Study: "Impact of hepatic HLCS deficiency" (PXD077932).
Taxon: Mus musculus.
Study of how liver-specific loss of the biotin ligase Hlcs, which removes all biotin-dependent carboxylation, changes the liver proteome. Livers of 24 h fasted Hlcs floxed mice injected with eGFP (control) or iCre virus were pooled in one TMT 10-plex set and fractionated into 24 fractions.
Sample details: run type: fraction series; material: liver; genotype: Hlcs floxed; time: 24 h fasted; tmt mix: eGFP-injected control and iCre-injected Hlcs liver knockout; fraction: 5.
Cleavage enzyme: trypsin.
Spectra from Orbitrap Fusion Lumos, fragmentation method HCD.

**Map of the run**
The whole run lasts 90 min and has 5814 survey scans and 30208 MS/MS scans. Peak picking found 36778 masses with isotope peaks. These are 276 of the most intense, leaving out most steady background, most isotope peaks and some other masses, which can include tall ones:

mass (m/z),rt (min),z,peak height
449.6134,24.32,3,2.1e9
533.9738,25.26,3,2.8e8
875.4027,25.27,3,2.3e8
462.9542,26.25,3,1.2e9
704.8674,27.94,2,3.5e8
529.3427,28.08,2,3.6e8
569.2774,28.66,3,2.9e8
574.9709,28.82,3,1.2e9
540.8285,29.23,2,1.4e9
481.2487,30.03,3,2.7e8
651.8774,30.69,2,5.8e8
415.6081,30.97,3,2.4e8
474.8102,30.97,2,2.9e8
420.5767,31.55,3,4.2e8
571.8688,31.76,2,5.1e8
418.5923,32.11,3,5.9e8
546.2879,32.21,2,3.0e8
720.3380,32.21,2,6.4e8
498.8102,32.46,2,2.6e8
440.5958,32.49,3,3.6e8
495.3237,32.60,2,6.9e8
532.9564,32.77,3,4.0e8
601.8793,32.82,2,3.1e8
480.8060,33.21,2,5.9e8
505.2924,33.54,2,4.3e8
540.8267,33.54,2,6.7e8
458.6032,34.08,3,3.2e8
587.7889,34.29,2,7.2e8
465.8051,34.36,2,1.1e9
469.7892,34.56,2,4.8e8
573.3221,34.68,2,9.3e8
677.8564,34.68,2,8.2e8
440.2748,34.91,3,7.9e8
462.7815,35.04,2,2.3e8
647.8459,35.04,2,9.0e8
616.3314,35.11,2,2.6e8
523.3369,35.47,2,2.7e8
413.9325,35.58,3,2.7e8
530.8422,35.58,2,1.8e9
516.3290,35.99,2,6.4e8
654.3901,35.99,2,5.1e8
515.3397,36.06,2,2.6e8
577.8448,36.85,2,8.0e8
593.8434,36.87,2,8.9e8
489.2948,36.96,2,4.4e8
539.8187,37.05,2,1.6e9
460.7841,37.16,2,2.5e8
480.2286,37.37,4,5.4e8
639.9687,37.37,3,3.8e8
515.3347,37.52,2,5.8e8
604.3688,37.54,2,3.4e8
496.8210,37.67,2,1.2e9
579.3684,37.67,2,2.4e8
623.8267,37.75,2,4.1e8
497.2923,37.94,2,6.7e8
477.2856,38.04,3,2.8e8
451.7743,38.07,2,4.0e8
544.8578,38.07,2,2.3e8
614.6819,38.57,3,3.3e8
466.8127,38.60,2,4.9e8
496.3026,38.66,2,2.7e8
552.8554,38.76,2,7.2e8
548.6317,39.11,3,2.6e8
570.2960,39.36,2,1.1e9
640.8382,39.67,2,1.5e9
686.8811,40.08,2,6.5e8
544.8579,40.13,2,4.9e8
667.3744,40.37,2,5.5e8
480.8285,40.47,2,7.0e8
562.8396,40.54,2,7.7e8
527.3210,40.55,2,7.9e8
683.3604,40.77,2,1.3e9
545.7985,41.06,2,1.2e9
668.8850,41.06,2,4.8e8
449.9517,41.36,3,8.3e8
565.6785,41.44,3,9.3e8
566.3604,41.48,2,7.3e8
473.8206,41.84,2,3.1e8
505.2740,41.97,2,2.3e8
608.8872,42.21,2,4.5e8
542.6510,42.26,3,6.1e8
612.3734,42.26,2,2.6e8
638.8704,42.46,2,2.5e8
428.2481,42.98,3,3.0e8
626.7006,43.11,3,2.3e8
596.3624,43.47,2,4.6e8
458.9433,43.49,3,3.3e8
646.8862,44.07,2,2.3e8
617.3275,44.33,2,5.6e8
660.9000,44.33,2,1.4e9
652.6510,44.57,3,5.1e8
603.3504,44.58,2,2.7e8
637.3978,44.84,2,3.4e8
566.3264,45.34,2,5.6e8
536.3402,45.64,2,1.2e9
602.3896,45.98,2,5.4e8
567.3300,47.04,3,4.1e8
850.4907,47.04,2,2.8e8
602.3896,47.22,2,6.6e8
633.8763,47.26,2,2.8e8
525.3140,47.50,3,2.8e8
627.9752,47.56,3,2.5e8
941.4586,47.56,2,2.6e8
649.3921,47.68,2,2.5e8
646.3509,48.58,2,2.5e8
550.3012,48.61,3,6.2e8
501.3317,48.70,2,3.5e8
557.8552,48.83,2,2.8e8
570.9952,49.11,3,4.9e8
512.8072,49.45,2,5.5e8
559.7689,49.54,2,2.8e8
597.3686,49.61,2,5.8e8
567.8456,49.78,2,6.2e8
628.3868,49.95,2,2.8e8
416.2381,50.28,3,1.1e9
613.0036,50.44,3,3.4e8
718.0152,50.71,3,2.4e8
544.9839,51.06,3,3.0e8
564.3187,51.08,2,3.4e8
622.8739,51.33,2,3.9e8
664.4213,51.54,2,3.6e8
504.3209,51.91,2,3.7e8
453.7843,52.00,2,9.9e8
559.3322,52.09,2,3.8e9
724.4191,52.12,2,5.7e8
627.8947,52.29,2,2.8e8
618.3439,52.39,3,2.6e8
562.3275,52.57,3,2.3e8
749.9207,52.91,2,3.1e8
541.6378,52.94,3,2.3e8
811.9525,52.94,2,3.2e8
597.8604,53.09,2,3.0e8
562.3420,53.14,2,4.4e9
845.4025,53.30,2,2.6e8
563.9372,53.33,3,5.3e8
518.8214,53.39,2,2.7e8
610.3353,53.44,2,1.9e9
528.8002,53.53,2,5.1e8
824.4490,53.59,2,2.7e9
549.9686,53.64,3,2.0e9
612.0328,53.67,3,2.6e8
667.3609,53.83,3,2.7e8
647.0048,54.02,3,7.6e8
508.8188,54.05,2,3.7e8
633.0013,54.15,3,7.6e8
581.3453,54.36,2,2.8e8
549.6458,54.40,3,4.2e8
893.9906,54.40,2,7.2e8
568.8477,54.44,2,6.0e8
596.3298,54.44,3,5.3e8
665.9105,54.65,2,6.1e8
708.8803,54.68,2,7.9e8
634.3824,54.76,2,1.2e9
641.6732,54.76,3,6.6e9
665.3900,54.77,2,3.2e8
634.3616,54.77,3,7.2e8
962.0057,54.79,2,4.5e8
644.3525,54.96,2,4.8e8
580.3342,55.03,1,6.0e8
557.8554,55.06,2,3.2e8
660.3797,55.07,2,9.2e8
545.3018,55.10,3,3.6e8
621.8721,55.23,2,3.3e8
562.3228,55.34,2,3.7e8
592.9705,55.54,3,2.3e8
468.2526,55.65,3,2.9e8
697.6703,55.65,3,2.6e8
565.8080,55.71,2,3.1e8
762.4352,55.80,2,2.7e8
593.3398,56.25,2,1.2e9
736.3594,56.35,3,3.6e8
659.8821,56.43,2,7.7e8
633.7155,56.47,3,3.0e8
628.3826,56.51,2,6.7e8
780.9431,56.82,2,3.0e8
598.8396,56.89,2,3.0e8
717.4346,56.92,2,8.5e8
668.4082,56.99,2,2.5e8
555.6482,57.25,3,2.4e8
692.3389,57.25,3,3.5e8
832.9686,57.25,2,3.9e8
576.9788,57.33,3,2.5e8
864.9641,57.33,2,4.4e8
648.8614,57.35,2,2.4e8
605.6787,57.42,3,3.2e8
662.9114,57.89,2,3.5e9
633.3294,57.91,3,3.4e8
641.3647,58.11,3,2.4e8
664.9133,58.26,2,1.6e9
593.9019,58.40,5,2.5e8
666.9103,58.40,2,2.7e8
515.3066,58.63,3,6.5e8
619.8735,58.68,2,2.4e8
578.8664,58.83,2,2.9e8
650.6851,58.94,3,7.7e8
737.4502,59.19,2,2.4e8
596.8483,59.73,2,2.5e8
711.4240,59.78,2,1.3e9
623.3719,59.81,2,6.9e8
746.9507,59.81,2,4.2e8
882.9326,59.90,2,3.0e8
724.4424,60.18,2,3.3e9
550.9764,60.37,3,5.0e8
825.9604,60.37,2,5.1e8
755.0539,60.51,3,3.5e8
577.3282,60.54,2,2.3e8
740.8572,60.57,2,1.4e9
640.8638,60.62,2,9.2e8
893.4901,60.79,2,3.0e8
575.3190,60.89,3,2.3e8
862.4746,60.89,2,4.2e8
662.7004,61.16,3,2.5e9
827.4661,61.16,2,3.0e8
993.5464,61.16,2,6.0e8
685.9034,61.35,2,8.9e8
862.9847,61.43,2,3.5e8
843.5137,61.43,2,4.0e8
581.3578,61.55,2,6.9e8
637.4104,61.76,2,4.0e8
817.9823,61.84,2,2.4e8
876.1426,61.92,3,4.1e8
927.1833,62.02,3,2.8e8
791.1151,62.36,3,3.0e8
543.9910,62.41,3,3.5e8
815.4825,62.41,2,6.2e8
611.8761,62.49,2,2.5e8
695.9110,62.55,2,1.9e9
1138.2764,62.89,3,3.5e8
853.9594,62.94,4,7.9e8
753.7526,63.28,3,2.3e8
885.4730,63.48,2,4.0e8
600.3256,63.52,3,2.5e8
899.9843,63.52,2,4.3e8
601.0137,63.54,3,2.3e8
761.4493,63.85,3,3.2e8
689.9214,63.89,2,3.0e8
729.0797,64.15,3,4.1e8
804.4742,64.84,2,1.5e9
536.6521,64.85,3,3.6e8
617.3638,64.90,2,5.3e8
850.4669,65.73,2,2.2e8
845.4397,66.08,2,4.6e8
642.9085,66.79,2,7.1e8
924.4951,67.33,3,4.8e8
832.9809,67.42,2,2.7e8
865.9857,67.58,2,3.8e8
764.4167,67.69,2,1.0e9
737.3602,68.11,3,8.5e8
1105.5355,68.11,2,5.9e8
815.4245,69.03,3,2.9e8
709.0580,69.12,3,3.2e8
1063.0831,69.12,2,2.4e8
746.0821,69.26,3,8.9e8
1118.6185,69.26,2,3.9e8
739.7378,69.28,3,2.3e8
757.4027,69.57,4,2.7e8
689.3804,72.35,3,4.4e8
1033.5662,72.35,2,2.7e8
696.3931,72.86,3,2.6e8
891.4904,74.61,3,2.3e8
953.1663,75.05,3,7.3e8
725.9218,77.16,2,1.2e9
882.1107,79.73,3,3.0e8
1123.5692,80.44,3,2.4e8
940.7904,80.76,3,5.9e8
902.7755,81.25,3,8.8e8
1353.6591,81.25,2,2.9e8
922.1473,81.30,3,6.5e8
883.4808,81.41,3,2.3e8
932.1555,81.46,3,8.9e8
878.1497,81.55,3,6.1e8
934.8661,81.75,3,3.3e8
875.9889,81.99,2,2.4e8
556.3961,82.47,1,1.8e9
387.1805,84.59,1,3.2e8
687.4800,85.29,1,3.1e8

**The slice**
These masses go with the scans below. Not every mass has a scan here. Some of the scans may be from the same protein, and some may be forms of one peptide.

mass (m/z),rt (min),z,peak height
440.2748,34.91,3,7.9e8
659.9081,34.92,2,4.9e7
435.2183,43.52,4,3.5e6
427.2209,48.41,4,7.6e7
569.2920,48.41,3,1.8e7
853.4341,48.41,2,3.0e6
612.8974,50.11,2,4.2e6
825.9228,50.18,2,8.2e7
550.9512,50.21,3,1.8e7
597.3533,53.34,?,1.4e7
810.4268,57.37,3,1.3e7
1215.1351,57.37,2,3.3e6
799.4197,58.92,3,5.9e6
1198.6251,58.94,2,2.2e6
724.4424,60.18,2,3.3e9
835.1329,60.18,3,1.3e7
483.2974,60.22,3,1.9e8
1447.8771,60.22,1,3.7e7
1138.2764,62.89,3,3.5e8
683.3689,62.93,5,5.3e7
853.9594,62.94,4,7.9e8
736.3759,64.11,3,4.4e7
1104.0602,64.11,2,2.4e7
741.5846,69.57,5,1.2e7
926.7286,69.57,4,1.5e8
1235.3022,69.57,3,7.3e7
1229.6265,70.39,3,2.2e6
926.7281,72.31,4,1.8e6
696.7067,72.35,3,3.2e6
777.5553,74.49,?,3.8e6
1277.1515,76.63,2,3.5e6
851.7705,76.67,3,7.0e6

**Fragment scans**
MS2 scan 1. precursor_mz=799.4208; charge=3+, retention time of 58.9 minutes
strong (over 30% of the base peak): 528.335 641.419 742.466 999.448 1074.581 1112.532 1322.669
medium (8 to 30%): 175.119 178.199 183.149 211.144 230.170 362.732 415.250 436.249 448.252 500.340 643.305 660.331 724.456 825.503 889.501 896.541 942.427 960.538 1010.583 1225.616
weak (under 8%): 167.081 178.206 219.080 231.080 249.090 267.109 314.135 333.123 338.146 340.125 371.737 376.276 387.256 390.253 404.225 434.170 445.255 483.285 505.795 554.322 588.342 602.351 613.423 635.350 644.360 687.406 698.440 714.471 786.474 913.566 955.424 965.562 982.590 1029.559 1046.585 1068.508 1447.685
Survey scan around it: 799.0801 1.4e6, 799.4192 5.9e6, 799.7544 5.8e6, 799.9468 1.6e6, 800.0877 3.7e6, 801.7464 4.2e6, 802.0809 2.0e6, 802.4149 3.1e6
Interpretation: (tmt)-GQILTM(ox)ANPIIGN(-nh3)GGAPDTTAR
How sure: moderate, 70%
Source protein: Carbamoyl-phosphate synthase [ammonia], mitochondrial (Cps1, Q8C196), if the peptide is right
Peaks accounted for: y(1) (175.119), internal-PI-CO (183.149), internal-PI (211.144), internal-M(ox)A (219.080), cleaved tag (230.170), internal-TM(ox)-H2O (231.080), internal-TM(ox) (249.090), internal-PDT (314.135), internal-M(ox)AN (333.123), a(2) (387.256), b(2) (415.250), internal-TM(ox)AN (434.170), y(4) (448.252), a(3) (500.340), b(3) (528.335), a(4) (613.423), b(4) (641.419), y(6)-NH3 (643.305), y(6) (660.331), a(5) (714.471), b(5)-H2O (724.456), b(5) (742.466), b(6)-CH4SO (825.503), b(6) (889.501), b(7)-CH4SO (896.541), y(10) (942.427), b(7) (960.538), y(11) (999.448), b(8)-CH4SO (1010.583), a(8) (1046.585), b(8) (1074.581), y(12) (1112.532), y(13) (1225.616), y(14) (1322.669)

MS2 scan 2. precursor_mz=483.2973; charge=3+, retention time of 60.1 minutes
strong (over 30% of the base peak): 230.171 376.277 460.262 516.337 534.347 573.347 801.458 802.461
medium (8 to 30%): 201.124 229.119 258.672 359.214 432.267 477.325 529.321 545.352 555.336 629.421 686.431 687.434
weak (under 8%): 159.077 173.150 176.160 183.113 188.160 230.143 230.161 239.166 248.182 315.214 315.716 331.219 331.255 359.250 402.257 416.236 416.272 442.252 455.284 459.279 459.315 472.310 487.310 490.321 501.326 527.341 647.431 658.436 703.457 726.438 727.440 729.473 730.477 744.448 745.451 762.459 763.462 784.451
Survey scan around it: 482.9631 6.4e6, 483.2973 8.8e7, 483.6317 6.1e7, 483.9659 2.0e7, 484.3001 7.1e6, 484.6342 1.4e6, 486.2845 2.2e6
Interpretation: (tmt)-ETLIDLGTK(tmt)
How sure: very high, 99%
Source protein: Carbamoyl-phosphate synthase [ammonia], mitochondrial (Cps1, Q8C196)
Peaks accounted for: internal-GT (159.077), internal-ID-CO (201.124), internal-ID (229.119), y(2)-H2O(2+) (230.161), cleaved tag (230.171), y(2)(2+) (239.166), y(3)-H2O(2+) (258.672), y(4)-H2O(2+) (315.214), a(1) (331.219), b(1) (359.214), y(1)-NH3 (359.250), y(1) (376.277), a(2) (432.267), b(2)-H2O (442.252), y(2)-H2O (459.315), b(2) (460.262), y(2) (477.325), y(3)-H2O (516.337), y(3) (534.347), a(3) (545.352), b(3)-H2O (555.336), b(3) (573.347), y(4)-H2O (629.421), y(4) (647.431), a(4) (658.436), b(4) (686.431), y(5)-H2O (744.448), y(5) (762.459), b(5) (801.458)

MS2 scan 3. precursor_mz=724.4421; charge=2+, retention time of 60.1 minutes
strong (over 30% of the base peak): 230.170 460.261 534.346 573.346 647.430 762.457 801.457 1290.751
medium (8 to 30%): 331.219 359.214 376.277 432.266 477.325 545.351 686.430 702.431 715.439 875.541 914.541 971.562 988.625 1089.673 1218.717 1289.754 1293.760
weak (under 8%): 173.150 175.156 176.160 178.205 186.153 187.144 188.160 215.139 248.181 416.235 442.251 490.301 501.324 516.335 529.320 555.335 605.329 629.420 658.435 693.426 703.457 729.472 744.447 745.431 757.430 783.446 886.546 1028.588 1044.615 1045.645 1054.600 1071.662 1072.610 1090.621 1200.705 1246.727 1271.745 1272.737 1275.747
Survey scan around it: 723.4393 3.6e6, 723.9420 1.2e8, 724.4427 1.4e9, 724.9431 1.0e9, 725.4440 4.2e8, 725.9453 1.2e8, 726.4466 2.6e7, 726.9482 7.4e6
The same neutral mass as scan 2, in a different charge state and at about the same time. Recurring here: scan 2's b(3), b(4), b(5), y(1), y(2), y(3), y(4) and y(5).
Interpretation: (tmt)-ETLIDLGTK(tmt)
How sure: very high, 99%
Source protein: Carbamoyl-phosphate synthase [ammonia], mitochondrial (Cps1, Q8C196)
Peaks accounted for: internal-TL-CO (187.144), internal-TL (215.139), cleaved tag (230.170), a(1) (331.219), b(1) (359.214), y(1) (376.277), a(2) (432.266), b(2)-H2O (442.251), b(2) (460.261), y(2) (477.325), y(3)-H2O (516.335), y(3) (534.346), a(3) (545.351), b(3)-H2O (555.335), b(3) (573.346), y(4)-H2O (629.420), y(4) (647.430), a(4) (658.435), b(4) (686.430), precursor-H2O(2+) (715.439), y(5)-H2O (744.447), y(5)-NH3 (745.431), y(5) (762.457), b(5)-H2O (783.446), b(5) (801.457), y(6) (875.541), a(6) (886.546), b(6) (914.541), b(7) (971.562), y(7) (988.625), a(8) (1044.615), b(8)-H2O (1054.600), y(8)-H2O (1071.662), b(8) (1072.610), y(8) (1089.673)

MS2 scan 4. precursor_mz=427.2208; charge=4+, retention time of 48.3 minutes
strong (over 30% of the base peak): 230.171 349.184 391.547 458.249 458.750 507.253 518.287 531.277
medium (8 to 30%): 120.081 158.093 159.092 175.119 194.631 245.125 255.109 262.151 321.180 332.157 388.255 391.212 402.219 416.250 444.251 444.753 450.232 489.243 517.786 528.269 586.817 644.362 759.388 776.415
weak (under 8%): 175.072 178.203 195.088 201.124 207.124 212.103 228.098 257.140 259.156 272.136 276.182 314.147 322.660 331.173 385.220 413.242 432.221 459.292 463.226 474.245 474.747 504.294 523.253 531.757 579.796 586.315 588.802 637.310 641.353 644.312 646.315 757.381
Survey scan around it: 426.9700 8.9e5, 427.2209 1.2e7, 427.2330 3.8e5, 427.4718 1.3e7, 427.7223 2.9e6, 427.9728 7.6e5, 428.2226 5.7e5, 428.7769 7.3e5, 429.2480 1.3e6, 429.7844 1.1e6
Interpretation: (tmt)-WDLDRFHGTSSR
How sure: very high, 99%
Source protein: Carbamoyl-phosphate synthase [ammonia], mitochondrial (Cps1, Q8C196)
Peaks accounted for: Imm-F (120.081), y(1)-NH3 (158.093), Imm-W (159.092), internal-SS (175.072), y(1) (175.119), internal-HG (195.088), cleaved tag (230.171), y(2)-NH3 (245.125), y(2) (262.151), internal-DR (272.136), y(6)-NH3(2+) (314.147), y(6)(2+) (322.660), y(3)-H2O (331.173), y(3)-NH3 (332.157), y(3) (349.184), internal-LDR (385.220), a(1) (388.255), b(1) (416.250), y(4)-H2O (432.221), y(4) (450.232), b(5)(2+) (458.249), y(8)(2+) (474.245), y(5)-H2O (489.243), y(5) (507.253), b(2) (531.277), y(9)(2+) (531.757), y(6) (644.312), b(3) (644.362), b(11)-H2O(2+) (757.381), b(4) (759.388)

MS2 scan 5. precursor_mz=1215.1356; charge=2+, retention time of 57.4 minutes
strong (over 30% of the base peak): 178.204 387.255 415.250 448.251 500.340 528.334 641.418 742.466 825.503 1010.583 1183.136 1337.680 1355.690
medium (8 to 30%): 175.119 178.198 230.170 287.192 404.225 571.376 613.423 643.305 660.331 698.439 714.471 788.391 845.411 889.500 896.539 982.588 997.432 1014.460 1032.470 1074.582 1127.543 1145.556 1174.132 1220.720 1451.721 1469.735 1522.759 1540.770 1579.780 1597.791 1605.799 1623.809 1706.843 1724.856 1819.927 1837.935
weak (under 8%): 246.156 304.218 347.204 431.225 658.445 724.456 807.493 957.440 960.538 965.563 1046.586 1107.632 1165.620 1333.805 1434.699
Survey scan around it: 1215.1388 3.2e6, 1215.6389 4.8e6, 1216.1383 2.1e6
Interpretation: none found

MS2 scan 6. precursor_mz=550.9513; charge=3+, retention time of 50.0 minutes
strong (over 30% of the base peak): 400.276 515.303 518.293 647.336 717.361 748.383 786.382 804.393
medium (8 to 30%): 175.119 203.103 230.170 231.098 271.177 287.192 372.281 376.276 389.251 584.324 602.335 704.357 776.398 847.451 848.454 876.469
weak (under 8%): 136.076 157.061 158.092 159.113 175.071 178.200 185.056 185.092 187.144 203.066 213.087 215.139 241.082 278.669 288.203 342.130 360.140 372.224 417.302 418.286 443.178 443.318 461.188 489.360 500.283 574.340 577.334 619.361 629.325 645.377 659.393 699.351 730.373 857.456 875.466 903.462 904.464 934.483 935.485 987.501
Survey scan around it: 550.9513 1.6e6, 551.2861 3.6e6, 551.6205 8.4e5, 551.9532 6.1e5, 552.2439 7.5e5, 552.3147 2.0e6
Interpretation: (tmt)-GLN(deam)SDSVTEETLR
How sure: very high, 99%
Source protein: Carbamoyl-phosphate synthase [ammonia], mitochondrial (Cps1, Q8C196)
Peaks accounted for: y(1)-NH3 (158.092), internal-N(deam)S-CO (175.071), y(1) (175.119), internal-N(deam)S-H2O (185.056), internal-TL-CO (187.144), internal-N(deam)S (203.066), internal-TE-CO (203.103), internal-TE-H2O (213.087), internal-TL (215.139), cleaved tag (230.170), internal-TE (231.098), y(2)-NH3 (271.177), b(1) (287.192), y(2) (288.203), internal-TEE-H2O (342.130), internal-TEE (360.140), y(3)-NH3 (372.224), a(2) (372.281), y(3) (389.251), b(2) (400.276), internal-TEET (461.188), y(4)-H2O (500.283), b(3) (515.303), y(4) (518.293), a(4) (574.340), b(4)-H2O (584.324), b(4) (602.335), y(5)-H2O (629.325), y(5) (647.336), b(5)-H2O (699.351), b(5) (717.361), y(6)-H2O (730.373), y(6) (748.383), a(6) (776.398), b(6)-H2O (786.382), b(6) (804.393), y(7) (847.451), a(7) (875.466), b(7) (903.462), y(8) (934.483)

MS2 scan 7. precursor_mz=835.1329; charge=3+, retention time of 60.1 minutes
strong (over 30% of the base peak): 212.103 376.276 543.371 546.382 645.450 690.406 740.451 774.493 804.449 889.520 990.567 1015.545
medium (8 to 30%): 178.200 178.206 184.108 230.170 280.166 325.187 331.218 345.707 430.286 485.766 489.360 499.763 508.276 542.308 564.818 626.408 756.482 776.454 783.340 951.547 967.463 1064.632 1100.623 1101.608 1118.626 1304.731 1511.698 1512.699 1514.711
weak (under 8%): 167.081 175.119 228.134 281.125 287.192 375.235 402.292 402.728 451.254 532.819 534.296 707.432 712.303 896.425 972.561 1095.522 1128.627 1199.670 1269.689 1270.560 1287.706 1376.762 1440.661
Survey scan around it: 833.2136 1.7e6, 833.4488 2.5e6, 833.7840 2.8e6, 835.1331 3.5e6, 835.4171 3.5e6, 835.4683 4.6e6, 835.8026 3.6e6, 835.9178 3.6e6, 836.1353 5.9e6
Interpretation: (tmt)-TVLM(ox)NPNIASVQTN(deam)EVGLK(tmt)
How sure: very high, 99%
Source protein: Carbamoyl-phosphate synthase [ammonia], mitochondrial (Cps1, Q8C196)
Peaks accounted for: internal-NP-CO (184.108), internal-NP (212.103), internal-NI (228.134), cleaved tag (230.170), internal-PNI (325.187), b(1) (331.218), y(1) (376.276), a(2) (402.292), b(2) (430.286), y(2) (489.360), b(3) (543.371), y(3) (546.382), b(4)-CH4SO (626.408), y(4) (645.450), b(4) (690.406), b(5)-CH4SO (740.451), y(5)-H2O (756.482), y(5) (774.493), a(5) (776.454), b(5) (804.449), y(6) (889.520), b(7)-CH4SO (951.547), y(7)-H2O (972.561), y(7) (990.567), b(7) (1015.545), b(8)-CH4SO (1064.632), y(8)-H2O (1100.623), y(8)-NH3 (1101.608), y(8) (1118.626), b(8) (1128.627), b(9) (1199.670), y(10)-NH3 (1287.706), y(10) (1304.731)

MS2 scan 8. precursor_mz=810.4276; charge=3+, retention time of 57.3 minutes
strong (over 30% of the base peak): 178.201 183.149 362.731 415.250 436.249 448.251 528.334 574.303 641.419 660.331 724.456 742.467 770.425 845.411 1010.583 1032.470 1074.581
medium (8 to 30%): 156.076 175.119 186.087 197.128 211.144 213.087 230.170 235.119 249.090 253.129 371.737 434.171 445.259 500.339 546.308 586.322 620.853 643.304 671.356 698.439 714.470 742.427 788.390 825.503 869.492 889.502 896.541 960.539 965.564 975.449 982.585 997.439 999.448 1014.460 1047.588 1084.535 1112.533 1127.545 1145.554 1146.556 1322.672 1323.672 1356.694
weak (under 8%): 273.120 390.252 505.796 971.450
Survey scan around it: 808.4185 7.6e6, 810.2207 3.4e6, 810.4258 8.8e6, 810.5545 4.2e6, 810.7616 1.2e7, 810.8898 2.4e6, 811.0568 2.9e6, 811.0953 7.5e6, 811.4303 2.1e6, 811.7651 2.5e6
Interpretation: no confident match

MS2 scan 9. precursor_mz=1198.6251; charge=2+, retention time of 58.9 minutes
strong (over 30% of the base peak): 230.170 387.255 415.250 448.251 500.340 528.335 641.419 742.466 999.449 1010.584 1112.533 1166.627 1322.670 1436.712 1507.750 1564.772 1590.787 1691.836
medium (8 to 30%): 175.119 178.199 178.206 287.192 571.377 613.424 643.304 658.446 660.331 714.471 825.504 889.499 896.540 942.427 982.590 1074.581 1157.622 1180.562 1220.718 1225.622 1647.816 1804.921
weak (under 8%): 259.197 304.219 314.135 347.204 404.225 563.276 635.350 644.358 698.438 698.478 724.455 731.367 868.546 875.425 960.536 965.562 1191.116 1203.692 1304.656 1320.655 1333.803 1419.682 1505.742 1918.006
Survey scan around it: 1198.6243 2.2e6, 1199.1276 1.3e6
Interpretation: (tmt)-GQILTM(ox)ANPIIGN(-nh3)GGAPDTTAR
How sure: moderate, 70%
Source protein: Carbamoyl-phosphate synthase [ammonia], mitochondrial (Cps1, Q8C196), if the peptide is right
Peaks accounted for: y(1) (175.119), cleaved tag (230.170), a(1) (259.197), b(1) (287.192), internal-PDT (314.135), y(3) (347.204), a(2) (387.255), b(2) (415.250), y(4) (448.251), a(3) (500.340), b(3) (528.335), y(5) (563.276), a(4) (613.424), b(4) (641.419), y(6)-NH3 (643.304), y(6) (660.331), a(5) (714.471), b(5)-H2O (724.455), y(7) (731.367), b(5) (742.466), b(6)-CH4SO (825.504), b(6) (889.499), b(7)-CH4SO (896.540), y(10) (942.427), b(7) (960.536), y(11) (999.449), b(8)-CH4SO (1010.584), b(8) (1074.581), y(12) (1112.533), precursor-CH4SO(2+) (1166.627), b(10)-CH4SO (1220.718), y(13) (1225.622), y(14)-H2O (1304.656), y(14) (1322.670), b(11)-CH4SO (1333.803), y(15)-NH3 (1419.682), y(15) (1436.712), y(16) (1507.750), y(17)-CH4SO (1590.787), y(18)-CH4SO (1691.836), y(19)-CH4SO (1804.921), y(20)-CH4SO (1918.006)

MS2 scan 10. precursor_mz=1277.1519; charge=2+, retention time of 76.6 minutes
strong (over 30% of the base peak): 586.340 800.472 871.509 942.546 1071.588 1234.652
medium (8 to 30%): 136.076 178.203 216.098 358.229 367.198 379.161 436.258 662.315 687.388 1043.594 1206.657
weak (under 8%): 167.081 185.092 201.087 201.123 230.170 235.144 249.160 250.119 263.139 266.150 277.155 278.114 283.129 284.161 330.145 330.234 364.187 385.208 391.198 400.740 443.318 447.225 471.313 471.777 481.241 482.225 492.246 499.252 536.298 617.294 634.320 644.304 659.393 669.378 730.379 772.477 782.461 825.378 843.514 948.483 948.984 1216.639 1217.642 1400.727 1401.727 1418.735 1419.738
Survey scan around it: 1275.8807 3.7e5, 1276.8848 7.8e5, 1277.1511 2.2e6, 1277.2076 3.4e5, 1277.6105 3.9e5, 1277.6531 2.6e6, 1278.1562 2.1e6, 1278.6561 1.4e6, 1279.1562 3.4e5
Interpretation: (tmt)-QIDTLAAEYPSVTNYLYVTY
How sure: very high, 99%
Source protein: Carbamoyl-phosphate synthase [ammonia], mitochondrial (Cps1, Q8C196)
Peaks accounted for: Imm-Y (136.076), internal-PS-H2O (167.081), internal-PS (185.092), internal-AE (201.087), internal-VT (201.123), internal-TN (216.098), cleaved tag (230.170), internal-YV-CO (235.144), internal-YL-CO (249.160), internal-NY-CO (250.119), internal-YV (263.139), internal-PSV-H2O (266.150), internal-YL (277.155), internal-NY (278.114), y(2) (283.129), internal-PSV (284.161), a(1) (330.234), b(1) (358.229), y(3)-H2O (364.187), internal-TNY (379.161), internal-LAAE (385.208), internal-NYL (391.198), a(2) (443.318), internal-YPSV (447.225), b(2) (471.313), internal-TNYL (492.246), internal-PSVTN (499.252), b(3) (586.340), a(4) (659.393), internal-PSVTNY (662.315), b(4)-H2O (669.378), b(4) (687.388), a(5) (772.477), b(5)-H2O (782.461), b(5) (800.472), a(6) (843.514), b(6) (871.509), b(7) (942.546), a(8) (1043.594), b(8) (1071.588), a(9) (1206.657), b(9)-H2O (1216.639), b(9)-H2O M+1 (1217.642), b(9) (1234.652), b(11)-H2O (1400.727), b(11)-H2O M+1 (1401.727), b(11) (1418.735), b(11) M+1 (1419.738)

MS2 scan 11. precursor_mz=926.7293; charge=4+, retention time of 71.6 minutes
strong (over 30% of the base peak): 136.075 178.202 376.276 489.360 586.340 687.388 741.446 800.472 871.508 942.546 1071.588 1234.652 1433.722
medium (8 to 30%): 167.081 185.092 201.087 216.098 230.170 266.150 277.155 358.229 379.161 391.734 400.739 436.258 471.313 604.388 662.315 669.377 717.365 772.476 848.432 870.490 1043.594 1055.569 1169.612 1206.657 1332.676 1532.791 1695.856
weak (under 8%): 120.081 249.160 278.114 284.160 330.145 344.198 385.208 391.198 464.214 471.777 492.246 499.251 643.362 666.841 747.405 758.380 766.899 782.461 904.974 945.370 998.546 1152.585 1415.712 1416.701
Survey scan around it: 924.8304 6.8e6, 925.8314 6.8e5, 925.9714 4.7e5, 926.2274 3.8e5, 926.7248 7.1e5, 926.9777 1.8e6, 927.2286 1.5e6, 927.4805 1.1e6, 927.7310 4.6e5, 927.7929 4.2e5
Compared with scan 10, the neutral mass is about 1150.60 Da heavier. Recurring here: scan 10's b(2), b(3), b(4), b(5), b(6), b(7), b(8) and b(9). Moved by the same mass: scan 10's y(2) to 1433.722 (y(10) here).
Interpretation: (tmt)-QIDTLAAEYPSVTNYLYVTYNGQEHDIK(tmt)
How sure: very high, 99%
Source protein: Carbamoyl-phosphate synthase [ammonia], mitochondrial (Cps1, Q8C196)
Peaks accounted for: Imm-Y (136.075), internal-PS-H2O (167.081), internal-PS (185.092), internal-AE (201.087), internal-TN (216.098), cleaved tag (230.170), internal-YL-CO (249.160), internal-PSV-H2O (266.150), internal-YL (277.155), internal-NY (278.114), internal-PSV (284.160), b(1) (358.229), y(1) (376.276), internal-TNY (379.161), internal-LAAE (385.208), internal-NYL (391.198), b(2) (471.313), y(2) (489.360), internal-TNYL (492.246), internal-PSVTN (499.251), b(3) (586.340), y(3) (604.388), internal-PSVTNY (662.315), y(9)(2+) (666.841), b(4)-H2O (669.377), b(4) (687.388), y(10)(2+) (717.365), y(4) (741.446), y(11)-NH3(2+) (758.380), y(11)(2+) (766.899), a(5) (772.476), b(5)-H2O (782.461), b(5) (800.472), y(12)(2+) (848.432), y(5) (870.490), b(6) (871.508), y(13)(2+) (904.974), b(7) (942.546), y(6) (998.546), a(8) (1043.594), y(7) (1055.569), b(8) (1071.588), y(8)-NH3 (1152.585), y(8) (1169.612), a(9) (1206.657), b(9) (1234.652), y(9) (1332.676), y(10)-H2O (1415.712), y(10)-NH3 (1416.701), y(10) (1433.722), y(11) (1532.791), y(12) (1695.856)

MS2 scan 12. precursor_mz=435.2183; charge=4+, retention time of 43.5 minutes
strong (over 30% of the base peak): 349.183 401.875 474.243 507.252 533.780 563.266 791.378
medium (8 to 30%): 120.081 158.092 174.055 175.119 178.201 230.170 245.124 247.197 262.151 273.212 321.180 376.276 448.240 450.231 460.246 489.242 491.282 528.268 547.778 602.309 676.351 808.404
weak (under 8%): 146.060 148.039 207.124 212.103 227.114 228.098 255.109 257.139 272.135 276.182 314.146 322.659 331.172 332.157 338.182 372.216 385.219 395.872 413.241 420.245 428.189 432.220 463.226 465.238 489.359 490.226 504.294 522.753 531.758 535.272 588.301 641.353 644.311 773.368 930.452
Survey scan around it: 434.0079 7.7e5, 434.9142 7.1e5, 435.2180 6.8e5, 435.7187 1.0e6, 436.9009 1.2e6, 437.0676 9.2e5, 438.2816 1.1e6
Against scan 4, this peptide measures about 31.99 Da heavier. The peaks in common include scan 4's y(1), y(2), y(3), y(4), y(5), y(6), y(6)(2+) and y(9)(2+). Moved by the same mass, divided by the ion's charge: scan 4's b(1) to 448.240, b(2) to 563.266, b(3) to 676.351, b(4) to 791.378, b(5)(2+) to 474.243.
Interpretation: (tmt)-W(diox)DLDRFHGTSSR
How sure: high, 90%
Source protein: Carbamoyl-phosphate synthase [ammonia], mitochondrial (Cps1, Q8C196)
Peaks accounted for: Imm-F (120.081), y(1)-NH3 (158.092), y(1) (175.119), cleaved tag (230.170), y(2)-NH3 (245.124), y(2) (262.151), internal-DR (272.135), y(6)-NH3(2+) (314.146), y(6)(2+) (322.659), y(3)-H2O (331.172), y(3)-NH3 (332.157), y(3) (349.183), internal-LDR (385.219), a(1) (420.245), y(4)-H2O (432.220), b(1) (448.240), y(4) (450.231), b(5)-H2O(2+) (465.238), b(5)(2+) (474.243), y(5)-H2O (489.242), y(5)-NH3 (490.226), y(5) (507.252), y(9)-H2O(2+) (522.753), y(9)(2+) (531.758), a(2) (535.272), b(6)(2+) (547.778), b(2) (563.266), y(10)(2+) (588.301), y(6) (644.311), b(3) (676.351), b(4)-H2O (773.368), b(4) (791.378), b(5)-NH3 (930.452)

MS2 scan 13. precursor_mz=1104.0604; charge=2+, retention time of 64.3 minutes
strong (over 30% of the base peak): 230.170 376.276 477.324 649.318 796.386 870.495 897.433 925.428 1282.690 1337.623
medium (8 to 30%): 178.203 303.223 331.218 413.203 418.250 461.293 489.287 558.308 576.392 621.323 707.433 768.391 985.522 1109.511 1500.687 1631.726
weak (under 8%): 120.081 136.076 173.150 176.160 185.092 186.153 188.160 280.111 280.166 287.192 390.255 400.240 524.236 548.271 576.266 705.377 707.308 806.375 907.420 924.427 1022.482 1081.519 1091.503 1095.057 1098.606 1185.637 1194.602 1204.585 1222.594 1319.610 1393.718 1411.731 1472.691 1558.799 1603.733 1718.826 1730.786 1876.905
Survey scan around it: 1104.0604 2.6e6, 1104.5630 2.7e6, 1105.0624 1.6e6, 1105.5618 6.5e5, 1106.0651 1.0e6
Interpretation: (tmt)-TSAC(cam)FEPSLDYMVTK(tmt)
How sure: very high, 99%
Source protein: Carbamoyl-phosphate synthase [ammonia], mitochondrial (Cps1, Q8C196)
Peaks accounted for: Imm-F (120.081), Imm-Y (136.076), internal-PS (185.092), cleaved tag (230.170), a(1) (303.223), b(1) (331.218), y(1) (376.276), a(2) (390.255), b(2)-H2O (400.240), internal-PSLD (413.203), b(2) (418.250), a(3) (461.293), y(2) (477.324), b(3) (489.287), internal-PSLDY (576.266), y(3) (576.392), a(4) (621.323), b(4) (649.318), internal-PSLDYM (707.308), y(4) (707.433), a(5) (768.391), b(5) (796.386), y(5) (870.495), a(6) (897.433), b(6)-H2O (907.420), b(6) (925.428), y(6) (985.522), b(7) (1022.482), a(8) (1081.519), b(8)-H2O (1091.503), precursor-H2O(2+) (1095.057), y(7) (1098.606), b(8) (1109.511), y(8) (1185.637), a(9) (1194.602), b(9)-H2O (1204.585), b(9) (1222.594), y(9) (1282.690), b(10)-H2O (1319.610), b(10) (1337.623), y(10)-H2O (1393.718), y(10) (1411.731), a(11) (1472.691), b(11) (1500.687), y(11) (1558.799), a(12) (1603.733), b(12) (1631.726), y(12) (1718.826), b(13) (1730.786), y(14) (1876.905)

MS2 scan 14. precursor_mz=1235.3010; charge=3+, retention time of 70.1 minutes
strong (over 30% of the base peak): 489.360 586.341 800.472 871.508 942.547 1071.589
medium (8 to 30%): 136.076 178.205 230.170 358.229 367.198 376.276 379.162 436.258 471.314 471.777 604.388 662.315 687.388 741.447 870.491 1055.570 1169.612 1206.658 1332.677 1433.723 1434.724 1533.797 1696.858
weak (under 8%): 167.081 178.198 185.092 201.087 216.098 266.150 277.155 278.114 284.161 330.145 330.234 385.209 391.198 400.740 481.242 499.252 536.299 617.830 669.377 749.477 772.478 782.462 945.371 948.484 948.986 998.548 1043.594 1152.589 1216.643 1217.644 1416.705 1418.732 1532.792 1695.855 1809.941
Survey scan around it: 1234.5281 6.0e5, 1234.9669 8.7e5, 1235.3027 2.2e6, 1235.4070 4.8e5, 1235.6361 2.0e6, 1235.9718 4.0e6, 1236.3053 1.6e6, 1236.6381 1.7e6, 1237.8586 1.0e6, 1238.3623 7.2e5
Same neutral mass as scan 11, in a different charge state, but 2 min earlier. Recurring here: scan 11's y(5), y(6), y(7), y(8), y(9), y(10), y(11) and y(12).
Interpretation: (tmt)-QIDTLAAEYPSVTNYLYVTYNGQEHDIK(tmt)
How sure: very high, 99%
Source protein: Carbamoyl-phosphate synthase [ammonia], mitochondrial (Cps1, Q8C196)
Peaks accounted for: Imm-Y (136.076), internal-PS-H2O (167.081), internal-PS (185.092), internal-AE (201.087), internal-TN (216.098), cleaved tag (230.170), internal-PSV-H2O (266.150), internal-YL (277.155), internal-NY (278.114), internal-PSV (284.161), a(1) (330.234), b(1) (358.229), y(1) (376.276), internal-TNY (379.162), internal-LAAE (385.209), internal-NYL (391.198), b(2) (471.314), y(2) (489.360), internal-PSVTN (499.252), b(3) (586.341), y(3) (604.388), internal-PSVTNY (662.315), b(4)-H2O (669.377), b(4) (687.388), y(4) (741.447), a(5) (772.478), b(5)-H2O (782.462), b(5) (800.472), y(5) (870.491), b(6) (871.508), b(7) (942.547), y(6) (998.548), a(8) (1043.594), y(7) (1055.570), b(8) (1071.589), y(8)-NH3 (1152.589), y(8) (1169.612), b(9)-H2O (1216.643), b(9)-H2O M+1 (1217.644), y(9) (1332.677), y(10)-NH3 (1416.705), b(11) (1418.732), y(10) (1433.723), y(10) M+1 (1434.724), y(11) (1532.792), y(11) M+1 (1533.797), y(12) (1695.855), y(12) M+1 (1696.858)

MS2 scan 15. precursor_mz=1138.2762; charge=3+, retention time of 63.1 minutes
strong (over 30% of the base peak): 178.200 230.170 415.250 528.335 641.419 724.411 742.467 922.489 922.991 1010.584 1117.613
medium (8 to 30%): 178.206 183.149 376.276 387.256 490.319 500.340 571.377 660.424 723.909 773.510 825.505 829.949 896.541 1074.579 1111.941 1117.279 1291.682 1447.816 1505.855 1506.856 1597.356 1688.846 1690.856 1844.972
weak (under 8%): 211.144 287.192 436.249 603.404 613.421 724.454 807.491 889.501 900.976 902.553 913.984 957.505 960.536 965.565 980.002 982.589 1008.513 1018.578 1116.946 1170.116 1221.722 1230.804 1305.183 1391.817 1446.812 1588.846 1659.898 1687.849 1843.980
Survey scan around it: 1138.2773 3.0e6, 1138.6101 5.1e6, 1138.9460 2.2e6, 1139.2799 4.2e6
Interpretation: (tmt)-GQILTM(ox)ANPIIGN(deam)GGAPDTTARDELGLNK(tmt)
How sure: high, 90%
Source protein: Carbamoyl-phosphate synthase [ammonia], mitochondrial (Cps1, Q8C196)
Peaks accounted for: cleaved tag (230.170), b(1) (287.192), y(1) (376.276), y(5)(2+) (387.256), b(2) (415.250), y(2) (490.319), a(3) (500.340), b(3) (528.335), y(3) (603.404), a(4) (613.421), b(4) (641.419), y(4) (660.424), y(11)(2+) (723.909), y(11)(2+) M+1 (724.411), b(5)-H2O (724.454), b(5) (742.467), y(5) (773.510), b(6)-CH4SO (825.505), y(13)(2+) (829.949), b(6) (889.501), b(7)-CH4SO (896.541), y(6) (902.553), y(16)-NH3(2+) (913.984), y(16)(2+) (922.489), y(16)(2+) M+1 (922.991), b(7) (960.536), y(17)(2+) (980.002), y(18)(2+) (1008.513), b(8)-CH4SO (1010.584), b(8) (1074.579), precursor-CH4SO(3+) (1116.946), precursor-CH4SO(3+) M+1 (1117.279), precursor-CH4SO(3+) M+2 (1117.613), y(21)(2+) (1170.116), y(11) (1446.812), y(11) M+1 (1447.816), b(13)-CH4SO (1505.855), b(13)-CH4SO M+1 (1506.856), y(16) (1843.980)

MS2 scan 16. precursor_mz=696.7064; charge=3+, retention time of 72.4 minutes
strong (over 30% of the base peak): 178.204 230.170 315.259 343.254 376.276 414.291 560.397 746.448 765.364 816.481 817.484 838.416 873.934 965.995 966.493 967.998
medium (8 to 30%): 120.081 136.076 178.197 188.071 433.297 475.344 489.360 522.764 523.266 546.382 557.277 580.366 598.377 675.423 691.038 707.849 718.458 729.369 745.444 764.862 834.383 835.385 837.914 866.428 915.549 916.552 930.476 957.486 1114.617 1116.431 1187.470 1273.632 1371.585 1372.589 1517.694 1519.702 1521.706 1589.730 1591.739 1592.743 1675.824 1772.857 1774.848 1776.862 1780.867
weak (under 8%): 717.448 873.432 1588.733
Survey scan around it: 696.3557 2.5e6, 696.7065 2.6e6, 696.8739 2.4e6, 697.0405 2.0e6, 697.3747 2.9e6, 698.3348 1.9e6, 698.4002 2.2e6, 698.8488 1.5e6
Interpretation: (tmt)-IAPSFAVESMEDALK(tmt) with a sodium ion in place of a proton (+21.982 Da); the site is not settled
How sure: high, 90%
Source protein: Carbamoyl-phosphate synthase [ammonia], mitochondrial (Cps1, Q8C196)
Peaks accounted for: Imm-F (120.081), cleaved tag (230.170), a(1) (315.259), b(1) (343.254), y(1) (376.276), b(2) (414.291), y(2) (489.360), y(7)(2+) (522.764), y(7)(2+) M+1 (523.266), y(3) (560.397), b(4)-H2O (580.366), b(4) (598.377), y(4) (675.423), precursor-NH3(3+) (691.038), a(5) (717.448), b(5) (745.444), b(6) (816.481), y(13)(2+) (837.914), y(14)(2+) (873.432), b(7) (915.549), y(6) (957.486)

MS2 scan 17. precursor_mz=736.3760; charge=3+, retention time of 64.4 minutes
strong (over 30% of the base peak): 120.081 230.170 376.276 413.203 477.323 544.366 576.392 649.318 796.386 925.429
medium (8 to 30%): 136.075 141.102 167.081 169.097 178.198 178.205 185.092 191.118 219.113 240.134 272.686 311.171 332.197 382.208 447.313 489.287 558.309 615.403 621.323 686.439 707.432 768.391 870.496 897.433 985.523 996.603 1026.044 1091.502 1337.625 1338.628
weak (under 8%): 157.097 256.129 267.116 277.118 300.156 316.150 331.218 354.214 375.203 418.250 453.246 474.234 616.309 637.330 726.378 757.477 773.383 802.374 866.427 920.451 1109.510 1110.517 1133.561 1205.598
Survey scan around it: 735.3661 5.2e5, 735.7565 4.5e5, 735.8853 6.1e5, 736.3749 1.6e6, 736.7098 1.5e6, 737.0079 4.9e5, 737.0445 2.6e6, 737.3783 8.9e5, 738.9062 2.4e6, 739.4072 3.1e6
The same neutral mass as scan 13, in a different charge state and at about the same time. Shared peaks include scan 13's b(8), b(10), y(1), y(2), y(3), y(4), y(5) and y(6).
Interpretation: (tmt)-TSAC(cam)FEPSLDYMVTK(tmt)
How sure: very high, 99%
Source protein: Carbamoyl-phosphate synthase [ammonia], mitochondrial (Cps1, Q8C196)
Peaks accounted for: Imm-F (120.081), Imm-Y (136.075), internal-PS-CO (157.097), internal-PS-H2O (167.081), internal-PS (185.092), cleaved tag (230.170), internal-FE (277.118), internal-SLD (316.150), b(1) (331.218), y(1) (376.276), internal-PSLD (413.203), b(2) (418.250), y(2) (477.323), b(3) (489.287), y(3) (576.392), a(4) (621.323), b(4) (649.318), y(4) (707.432), a(5) (768.391), b(5) (796.386), y(5) (870.496), a(6) (897.433), b(6) (925.429), y(6) (985.523), b(8)-H2O (1091.502), b(8) (1109.510), b(8) M+1 (1110.517), b(10) (1337.625), b(10) M+1 (1338.628)

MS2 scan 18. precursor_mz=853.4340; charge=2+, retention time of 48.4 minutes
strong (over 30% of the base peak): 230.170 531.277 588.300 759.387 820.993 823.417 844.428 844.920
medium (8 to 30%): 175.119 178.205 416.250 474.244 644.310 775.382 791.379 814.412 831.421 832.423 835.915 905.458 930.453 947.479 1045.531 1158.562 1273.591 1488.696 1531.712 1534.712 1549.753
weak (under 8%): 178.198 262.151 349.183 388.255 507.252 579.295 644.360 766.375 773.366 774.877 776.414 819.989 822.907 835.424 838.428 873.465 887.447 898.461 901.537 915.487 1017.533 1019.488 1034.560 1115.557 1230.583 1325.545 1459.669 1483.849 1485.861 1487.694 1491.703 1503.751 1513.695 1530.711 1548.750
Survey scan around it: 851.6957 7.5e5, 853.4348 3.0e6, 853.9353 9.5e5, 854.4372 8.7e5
Same neutral mass as scan 4, in a different charge state and at about the same time. Recurring here: that scan's b(3), b(4), y(1), y(2), y(3), y(5), y(6) and y(8)(2+).
Interpretation: (tmt)-WDLDRFHGTSSR
How sure: very high, 99%
Source protein: Carbamoyl-phosphate synthase [ammonia], mitochondrial (Cps1, Q8C196)
Peaks accounted for: y(1) (175.119), cleaved tag (230.170), y(2) (262.151), y(3) (349.183), a(1) (388.255), b(1) (416.250), y(8)(2+) (474.244), y(5) (507.252), b(2) (531.277), y(10)-H2O(2+) (579.295), y(10)(2+) (588.300), y(6) (644.310), b(3) (644.360), b(4) (759.387), b(11)(2+) (766.375), y(7)-H2O (773.366), y(7) (791.379), precursor-H2O(2+) (844.428), precursor-NH3(2+) (844.920), b(5)-NH3 (898.461), b(5) (915.487), y(8)-NH3 (930.453), y(8) (947.479), b(6)-NH3 (1045.531), y(10)-NH3 (1158.562), y(11)-NH3 (1273.591)

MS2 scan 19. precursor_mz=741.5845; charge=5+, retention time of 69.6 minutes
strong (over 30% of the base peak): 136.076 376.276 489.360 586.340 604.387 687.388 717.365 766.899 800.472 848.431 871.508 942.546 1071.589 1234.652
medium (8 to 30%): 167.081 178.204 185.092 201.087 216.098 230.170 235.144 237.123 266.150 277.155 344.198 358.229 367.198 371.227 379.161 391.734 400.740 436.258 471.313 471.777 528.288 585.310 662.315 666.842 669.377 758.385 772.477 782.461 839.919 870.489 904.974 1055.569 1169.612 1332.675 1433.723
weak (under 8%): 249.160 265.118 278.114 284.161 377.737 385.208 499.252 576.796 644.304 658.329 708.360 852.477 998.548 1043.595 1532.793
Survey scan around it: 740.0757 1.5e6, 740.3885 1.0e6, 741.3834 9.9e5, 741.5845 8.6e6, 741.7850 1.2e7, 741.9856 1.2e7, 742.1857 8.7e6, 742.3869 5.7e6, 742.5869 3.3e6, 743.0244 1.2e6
Same neutral mass as scan 11, in a different charge state, but 2 min earlier. Recurring here: that scan's y(9), y(9)(2+), y(10), y(10)(2+), y(11), y(11)(2+), y(12)(2+) and y(13)(2+).
Interpretation: (tmt)-QIDTLAAEYPSVTNYLYVTYNGQEHDIK(tmt)
How sure: very high, 99%
Source protein: Carbamoyl-phosphate synthase [ammonia], mitochondrial (Cps1, Q8C196)
Peaks accounted for: Imm-Y (136.076), internal-PS-H2O (167.081), internal-PS (185.092), internal-AE (201.087), internal-TN (216.098), cleaved tag (230.170), internal-TY-CO (237.123), internal-YL-CO (249.160), internal-TY (265.118), internal-PSV-H2O (266.150), internal-YL (277.155), internal-NY (278.114), internal-PSV (284.161), b(1) (358.229), y(4)(2+) (371.227), y(1) (376.276), internal-TNY (379.161), internal-LAAE (385.208), b(2) (471.313), y(2) (489.360), internal-PSVTN (499.252), y(7)(2+) (528.288), y(8)-NH3(2+) (576.796), y(8)(2+) (585.310), b(3) (586.340), y(3) (604.387), y(9)-NH3(2+) (658.329), internal-PSVTNY (662.315), y(9)(2+) (666.842), b(4)-H2O (669.377), b(4) (687.388), y(10)-H2O(2+) (708.360), y(10)(2+) (717.365), y(11)-NH3(2+) (758.385), y(11)(2+) (766.899), a(5) (772.477), b(5)-H2O (782.461), b(5) (800.472), y(12)-NH3(2+) (839.919), y(12)(2+) (848.431), y(5)-H2O (852.477), y(5) (870.489), b(6) (871.508), y(13)(2+) (904.974), b(7) (942.546), y(6) (998.548), a(8) (1043.595), y(7) (1055.569), b(8) (1071.589), y(8) (1169.612), b(9) (1234.652), y(9) (1332.675), y(10) (1433.723), y(11) (1532.793)

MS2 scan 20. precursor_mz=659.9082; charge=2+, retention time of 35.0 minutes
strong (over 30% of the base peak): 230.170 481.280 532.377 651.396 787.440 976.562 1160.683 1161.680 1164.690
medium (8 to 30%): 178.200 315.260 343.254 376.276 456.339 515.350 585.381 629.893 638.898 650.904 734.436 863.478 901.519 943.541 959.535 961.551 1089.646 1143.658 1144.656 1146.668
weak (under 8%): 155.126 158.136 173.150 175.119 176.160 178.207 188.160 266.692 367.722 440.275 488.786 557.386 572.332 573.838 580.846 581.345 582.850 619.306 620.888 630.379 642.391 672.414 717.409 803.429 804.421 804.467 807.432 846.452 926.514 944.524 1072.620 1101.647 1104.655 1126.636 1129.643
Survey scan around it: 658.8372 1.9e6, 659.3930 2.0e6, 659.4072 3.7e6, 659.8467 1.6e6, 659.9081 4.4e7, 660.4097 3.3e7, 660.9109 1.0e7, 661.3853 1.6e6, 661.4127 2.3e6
Interpretation: (tmt)-ILESDRK(tmt)
How sure: very high, 99%
Source protein: Carbamoyl-phosphate synthase [ammonia], mitochondrial (Cps1, Q8C196)
Peaks accounted for: cleaved tag (230.170), a(1) (315.260), b(1) (343.254), y(4)(2+) (367.722), y(1) (376.276), b(2) (456.339), y(6)(2+) (488.786), y(2)-NH3 (515.350), y(2) (532.377), a(3) (557.386), b(3) (585.381), y(3)-NH3 (630.379), precursor-H2O(2+) (650.904), precursor-NH3(2+) (651.396), b(4) (672.414), y(4)-NH3 (717.409), y(4) (734.436), b(5) (787.440), y(5)-NH3 (846.452), y(5) (863.478), b(6)-NH3 (926.514), b(6) (943.541), y(6)-NH3 (959.535), y(6) (976.562)

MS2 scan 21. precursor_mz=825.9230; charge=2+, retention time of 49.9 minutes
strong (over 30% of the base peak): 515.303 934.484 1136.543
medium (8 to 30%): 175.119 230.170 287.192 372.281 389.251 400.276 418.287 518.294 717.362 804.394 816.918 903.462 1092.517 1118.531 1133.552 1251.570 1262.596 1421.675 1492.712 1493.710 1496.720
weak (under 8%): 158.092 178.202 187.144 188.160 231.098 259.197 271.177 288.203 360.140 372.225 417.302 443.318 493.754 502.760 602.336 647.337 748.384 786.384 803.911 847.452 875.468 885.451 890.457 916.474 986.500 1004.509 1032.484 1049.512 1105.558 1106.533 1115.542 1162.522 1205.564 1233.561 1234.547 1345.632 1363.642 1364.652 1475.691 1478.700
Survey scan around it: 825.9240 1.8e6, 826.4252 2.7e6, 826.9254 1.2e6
The same neutral mass as scan 6, in a different charge state and at about the same time. The peaks in common include scan 6's y(1), y(2), y(3), y(4), y(5), y(6), y(7) and y(8).
Interpretation: (tmt)-GLN(deam)SDSVTEETLR
How sure: very high, 99%
Source protein: Carbamoyl-phosphate synthase [ammonia], mitochondrial (Cps1, Q8C196)
Peaks accounted for: y(1)-NH3 (158.092), y(1) (175.119), cleaved tag (230.170), internal-TE (231.098), a(1) (259.197), y(2)-NH3 (271.177), b(1) (287.192), y(2) (288.203), internal-TEE (360.140), y(3)-NH3 (372.225), a(2) (372.281), y(3) (389.251), b(2) (400.276), b(3) (515.303), y(4) (518.294), b(4) (602.336), y(5) (647.337), b(5) (717.362), y(6) (748.384), b(6)-H2O (786.384), b(6) (804.394), precursor-H2O(2+) (816.918), y(7) (847.452), a(7) (875.468), b(7)-H2O (885.451), b(7) (903.462), y(8)-H2O (916.474), y(8) (934.484), b(8)-H2O (986.500), b(8) (1004.509), y(9)-NH3 (1032.484), y(9) (1049.512), a(9) (1105.558), b(9)-H2O (1115.542), y(10)-H2O (1118.531), b(9) (1133.552), y(10) (1136.543), y(11)-H2O (1233.561), y(11)-NH3 (1234.547), y(11) (1251.570), b(10) (1262.596), b(11)-H2O (1345.632), b(11) (1363.642), y(12) (1364.652)

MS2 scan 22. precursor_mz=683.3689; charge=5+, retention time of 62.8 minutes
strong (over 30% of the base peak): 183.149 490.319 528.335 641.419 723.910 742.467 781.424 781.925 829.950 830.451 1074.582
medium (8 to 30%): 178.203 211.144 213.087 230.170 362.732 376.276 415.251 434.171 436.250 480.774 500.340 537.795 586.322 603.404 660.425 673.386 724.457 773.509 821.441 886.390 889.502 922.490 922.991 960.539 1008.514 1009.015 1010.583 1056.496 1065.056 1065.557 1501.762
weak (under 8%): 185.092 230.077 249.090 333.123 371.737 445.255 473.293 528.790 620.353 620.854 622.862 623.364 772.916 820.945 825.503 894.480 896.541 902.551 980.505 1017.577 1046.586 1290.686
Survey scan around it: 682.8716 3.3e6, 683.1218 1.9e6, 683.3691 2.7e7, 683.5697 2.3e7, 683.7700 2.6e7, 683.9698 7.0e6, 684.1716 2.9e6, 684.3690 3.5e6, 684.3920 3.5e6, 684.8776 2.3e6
Same neutral mass as scan 15, in a different charge state and at about the same time. Recurring here: that scan's y(3), y(4), y(5), y(6), y(11)(2+), y(13)(2+), y(16)(2+) and y(18)(2+).
Interpretation: (tmt)-GQILTM(ox)ANPIIGN(deam)GGAPDTTARDELGLNK(tmt)
How sure: high, 95%
Source protein: Carbamoyl-phosphate synthase [ammonia], mitochondrial (Cps1, Q8C196)
Peaks accounted for: internal-PI-CO (183.149), internal-PD-CO (185.092), internal-PI (211.144), internal-PD (213.087), internal-GN(deam)G (230.077), cleaved tag (230.170), internal-TM(ox) (249.090), internal-M(ox)AN (333.123), y(1) (376.276), b(2) (415.251), internal-TM(ox)AN (434.171), y(2)-NH3 (473.293), y(2) (490.319), a(3) (500.340), b(3) (528.335), y(3) (603.404), y(9)(2+) (622.862), y(9)(2+) M+1 (623.364), b(4) (641.419), y(4) (660.425), y(10)(2+) (673.386), y(11)(2+) (723.910), b(5)-H2O (724.457), b(5) (742.467), y(12)-NH3(2+) (772.916), y(5) (773.509), y(12)(2+) (781.424), y(12)(2+) M+1 (781.925), y(13)-H2O(2+) (820.945), y(13)-NH3(2+) (821.441), b(6)-CH4SO (825.503), y(13)(2+) (829.950), y(13)(2+) M+1 (830.451), b(6) (889.502), b(7)-CH4SO (896.541), y(6) (902.551), y(16)(2+) (922.490), y(16)(2+) M+1 (922.991), b(7) (960.539), y(18)(2+) (1008.514), y(18)(2+) M+1 (1009.015), b(8)-CH4SO (1010.583), y(7) (1017.577), a(8) (1046.586), y(19)(2+) (1065.056), y(19)(2+) M+1 (1065.557), b(8) (1074.582)

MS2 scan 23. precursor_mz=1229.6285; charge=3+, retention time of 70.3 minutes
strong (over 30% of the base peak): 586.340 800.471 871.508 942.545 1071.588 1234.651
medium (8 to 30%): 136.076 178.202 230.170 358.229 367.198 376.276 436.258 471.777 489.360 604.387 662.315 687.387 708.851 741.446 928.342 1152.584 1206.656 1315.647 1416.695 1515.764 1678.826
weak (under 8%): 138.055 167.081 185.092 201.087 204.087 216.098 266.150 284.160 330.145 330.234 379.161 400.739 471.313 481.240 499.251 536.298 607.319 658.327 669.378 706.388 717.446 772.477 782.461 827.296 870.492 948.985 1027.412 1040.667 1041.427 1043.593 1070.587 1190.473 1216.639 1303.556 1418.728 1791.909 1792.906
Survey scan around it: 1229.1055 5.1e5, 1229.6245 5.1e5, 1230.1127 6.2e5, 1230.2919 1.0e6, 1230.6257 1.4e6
Relative to scan 14, the neutral mass is about 17.02 Da lighter. Recurring here: scan 14's b(7), b(8), b(11), y(1), y(2), y(3), y(4) and y(5). Moved by the same mass: that scan's y(8) to 1152.584, y(9) to 1315.647, y(10) to 1416.695, y(11) to 1515.764, y(12) to 1678.826.
Interpretation: (tmt)-QIDTLAAEYPSVTNYLYVTYN(-nh3)GQEHDIK(tmt)
How sure: moderate, 70%
Source protein: Carbamoyl-phosphate synthase [ammonia], mitochondrial (Cps1, Q8C196), if the peptide is right
Peaks accounted for: Imm-Y (136.076), internal-PS-H2O (167.081), internal-PS (185.092), internal-AE (201.087), internal-TN (216.098), cleaved tag (230.170), internal-PSV-H2O (266.150), internal-PSV (284.160), a(1) (330.234), b(1) (358.229), y(1) (376.276), internal-TNY (379.161), b(2) (471.313), y(2) (489.360), internal-PSVTN (499.251), b(3) (586.340), y(3) (604.387), y(9)(2+) (658.327), internal-PSVTNY (662.315), b(4)-H2O (669.378), b(4) (687.387), y(10)(2+) (708.851), y(4) (741.446), a(5) (772.477), b(5)-H2O (782.461), b(5) (800.471), y(5) (870.492), b(6) (871.508), b(7) (942.545), a(8) (1043.593), b(8) (1071.588), y(8) (1152.584), a(9) (1206.656), b(9)-H2O (1216.639), b(9) (1234.651), y(9) (1315.647), y(10) (1416.695), b(11) (1418.728), y(11) (1515.764), y(12) (1678.826), y(13) (1791.909), y(13) M+1 (1792.906)

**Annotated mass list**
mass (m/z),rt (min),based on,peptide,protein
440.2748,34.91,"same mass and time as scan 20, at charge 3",(tmt)-ILESDRK(tmt),Cps1
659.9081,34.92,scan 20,(tmt)-ILESDRK(tmt),Cps1
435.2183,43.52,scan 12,(tmt)-W(diox)DLDRFHGTSSR,Cps1
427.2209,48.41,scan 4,(tmt)-WDLDRFHGTSSR,Cps1
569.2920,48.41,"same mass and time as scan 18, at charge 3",(tmt)-WDLDRFHGTSSR,Cps1
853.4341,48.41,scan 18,(tmt)-WDLDRFHGTSSR,Cps1
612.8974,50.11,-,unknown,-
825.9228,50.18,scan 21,(tmt)-GLN(deam)SDSVTEETLR,Cps1
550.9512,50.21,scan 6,(tmt)-GLN(deam)SDSVTEETLR,Cps1
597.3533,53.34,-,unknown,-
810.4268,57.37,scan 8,unknown,-
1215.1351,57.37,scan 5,unknown,-
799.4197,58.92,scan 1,(tmt)-GQILTM(ox)ANPIIGN(-nh3)GGAPDTTAR (uncertain),"Cps1, if the peptide is right"
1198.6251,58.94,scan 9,(tmt)-GQILTM(ox)ANPIIGN(-nh3)GGAPDTTAR (uncertain),"Cps1, if the peptide is right"
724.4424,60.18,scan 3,(tmt)-ETLIDLGTK(tmt),Cps1
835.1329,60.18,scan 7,(tmt)-TVLM(ox)NPNIASVQTN(deam)EVGLK(tmt),Cps1
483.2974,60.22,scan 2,(tmt)-ETLIDLGTK(tmt),Cps1
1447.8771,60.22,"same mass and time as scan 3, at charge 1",(tmt)-ETLIDLGTK(tmt),Cps1
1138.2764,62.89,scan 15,(tmt)-GQILTM(ox)ANPIIGN(deam)GGAPDTTARDELGLNK(tmt),Cps1
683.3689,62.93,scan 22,(tmt)-GQILTM(ox)ANPIIGN(deam)GGAPDTTARDELGLNK(tmt),Cps1
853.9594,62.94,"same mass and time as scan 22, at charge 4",(tmt)-GQILTM(ox)ANPIIGN(deam)GGAPDTTARDELGLNK(tmt),Cps1
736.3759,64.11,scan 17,(tmt)-TSAC(cam)FEPSLDYMVTK(tmt),Cps1
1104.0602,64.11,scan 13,(tmt)-TSAC(cam)FEPSLDYMVTK(tmt),Cps1
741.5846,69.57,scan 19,(tmt)-QIDTLAAEYPSVTNYLYVTYNGQEHDIK(tmt),Cps1
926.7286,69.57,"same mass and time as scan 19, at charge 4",(tmt)-QIDTLAAEYPSVTNYLYVTYNGQEHDIK(tmt),Cps1
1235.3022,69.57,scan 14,(tmt)-QIDTLAAEYPSVTNYLYVTYNGQEHDIK(tmt),Cps1
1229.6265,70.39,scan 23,(tmt)-QIDTLAAEYPSVTNYLYVTYN(-nh3)GQEHDIK(tmt) (uncertain),"Cps1, if the peptide is right"
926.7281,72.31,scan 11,(tmt)-QIDTLAAEYPSVTNYLYVTYNGQEHDIK(tmt),Cps1
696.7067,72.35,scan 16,"(tmt)-IAPSFAVESMEDALK(tmt), carrying a sodium ion in place of a proton (+21.982 Da) at an undetermined site",Cps1
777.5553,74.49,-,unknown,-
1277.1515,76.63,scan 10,(tmt)-QIDTLAAEYPSVTNYLYVTY,Cps1
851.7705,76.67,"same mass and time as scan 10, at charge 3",(tmt)-QIDTLAAEYPSVTNYLYVTY,Cps1

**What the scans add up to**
- Scans 2, 3, 4, 6, 7, 10, 11, 12, 13, 14, 15, 16, 17, 18, 19, 20, 21 and 22: 10 peptides of Carbamoyl-phosphate synthase [ammonia], mitochondrial (Cps1, Q8C196). These scans cover residues 91-119, 281-287, 459-477, 561-575, 604-612, 758-772, 776-787, 893-905 and 943-970 of its 1500 residues. Scans 1, 9 and 23 may belong here too.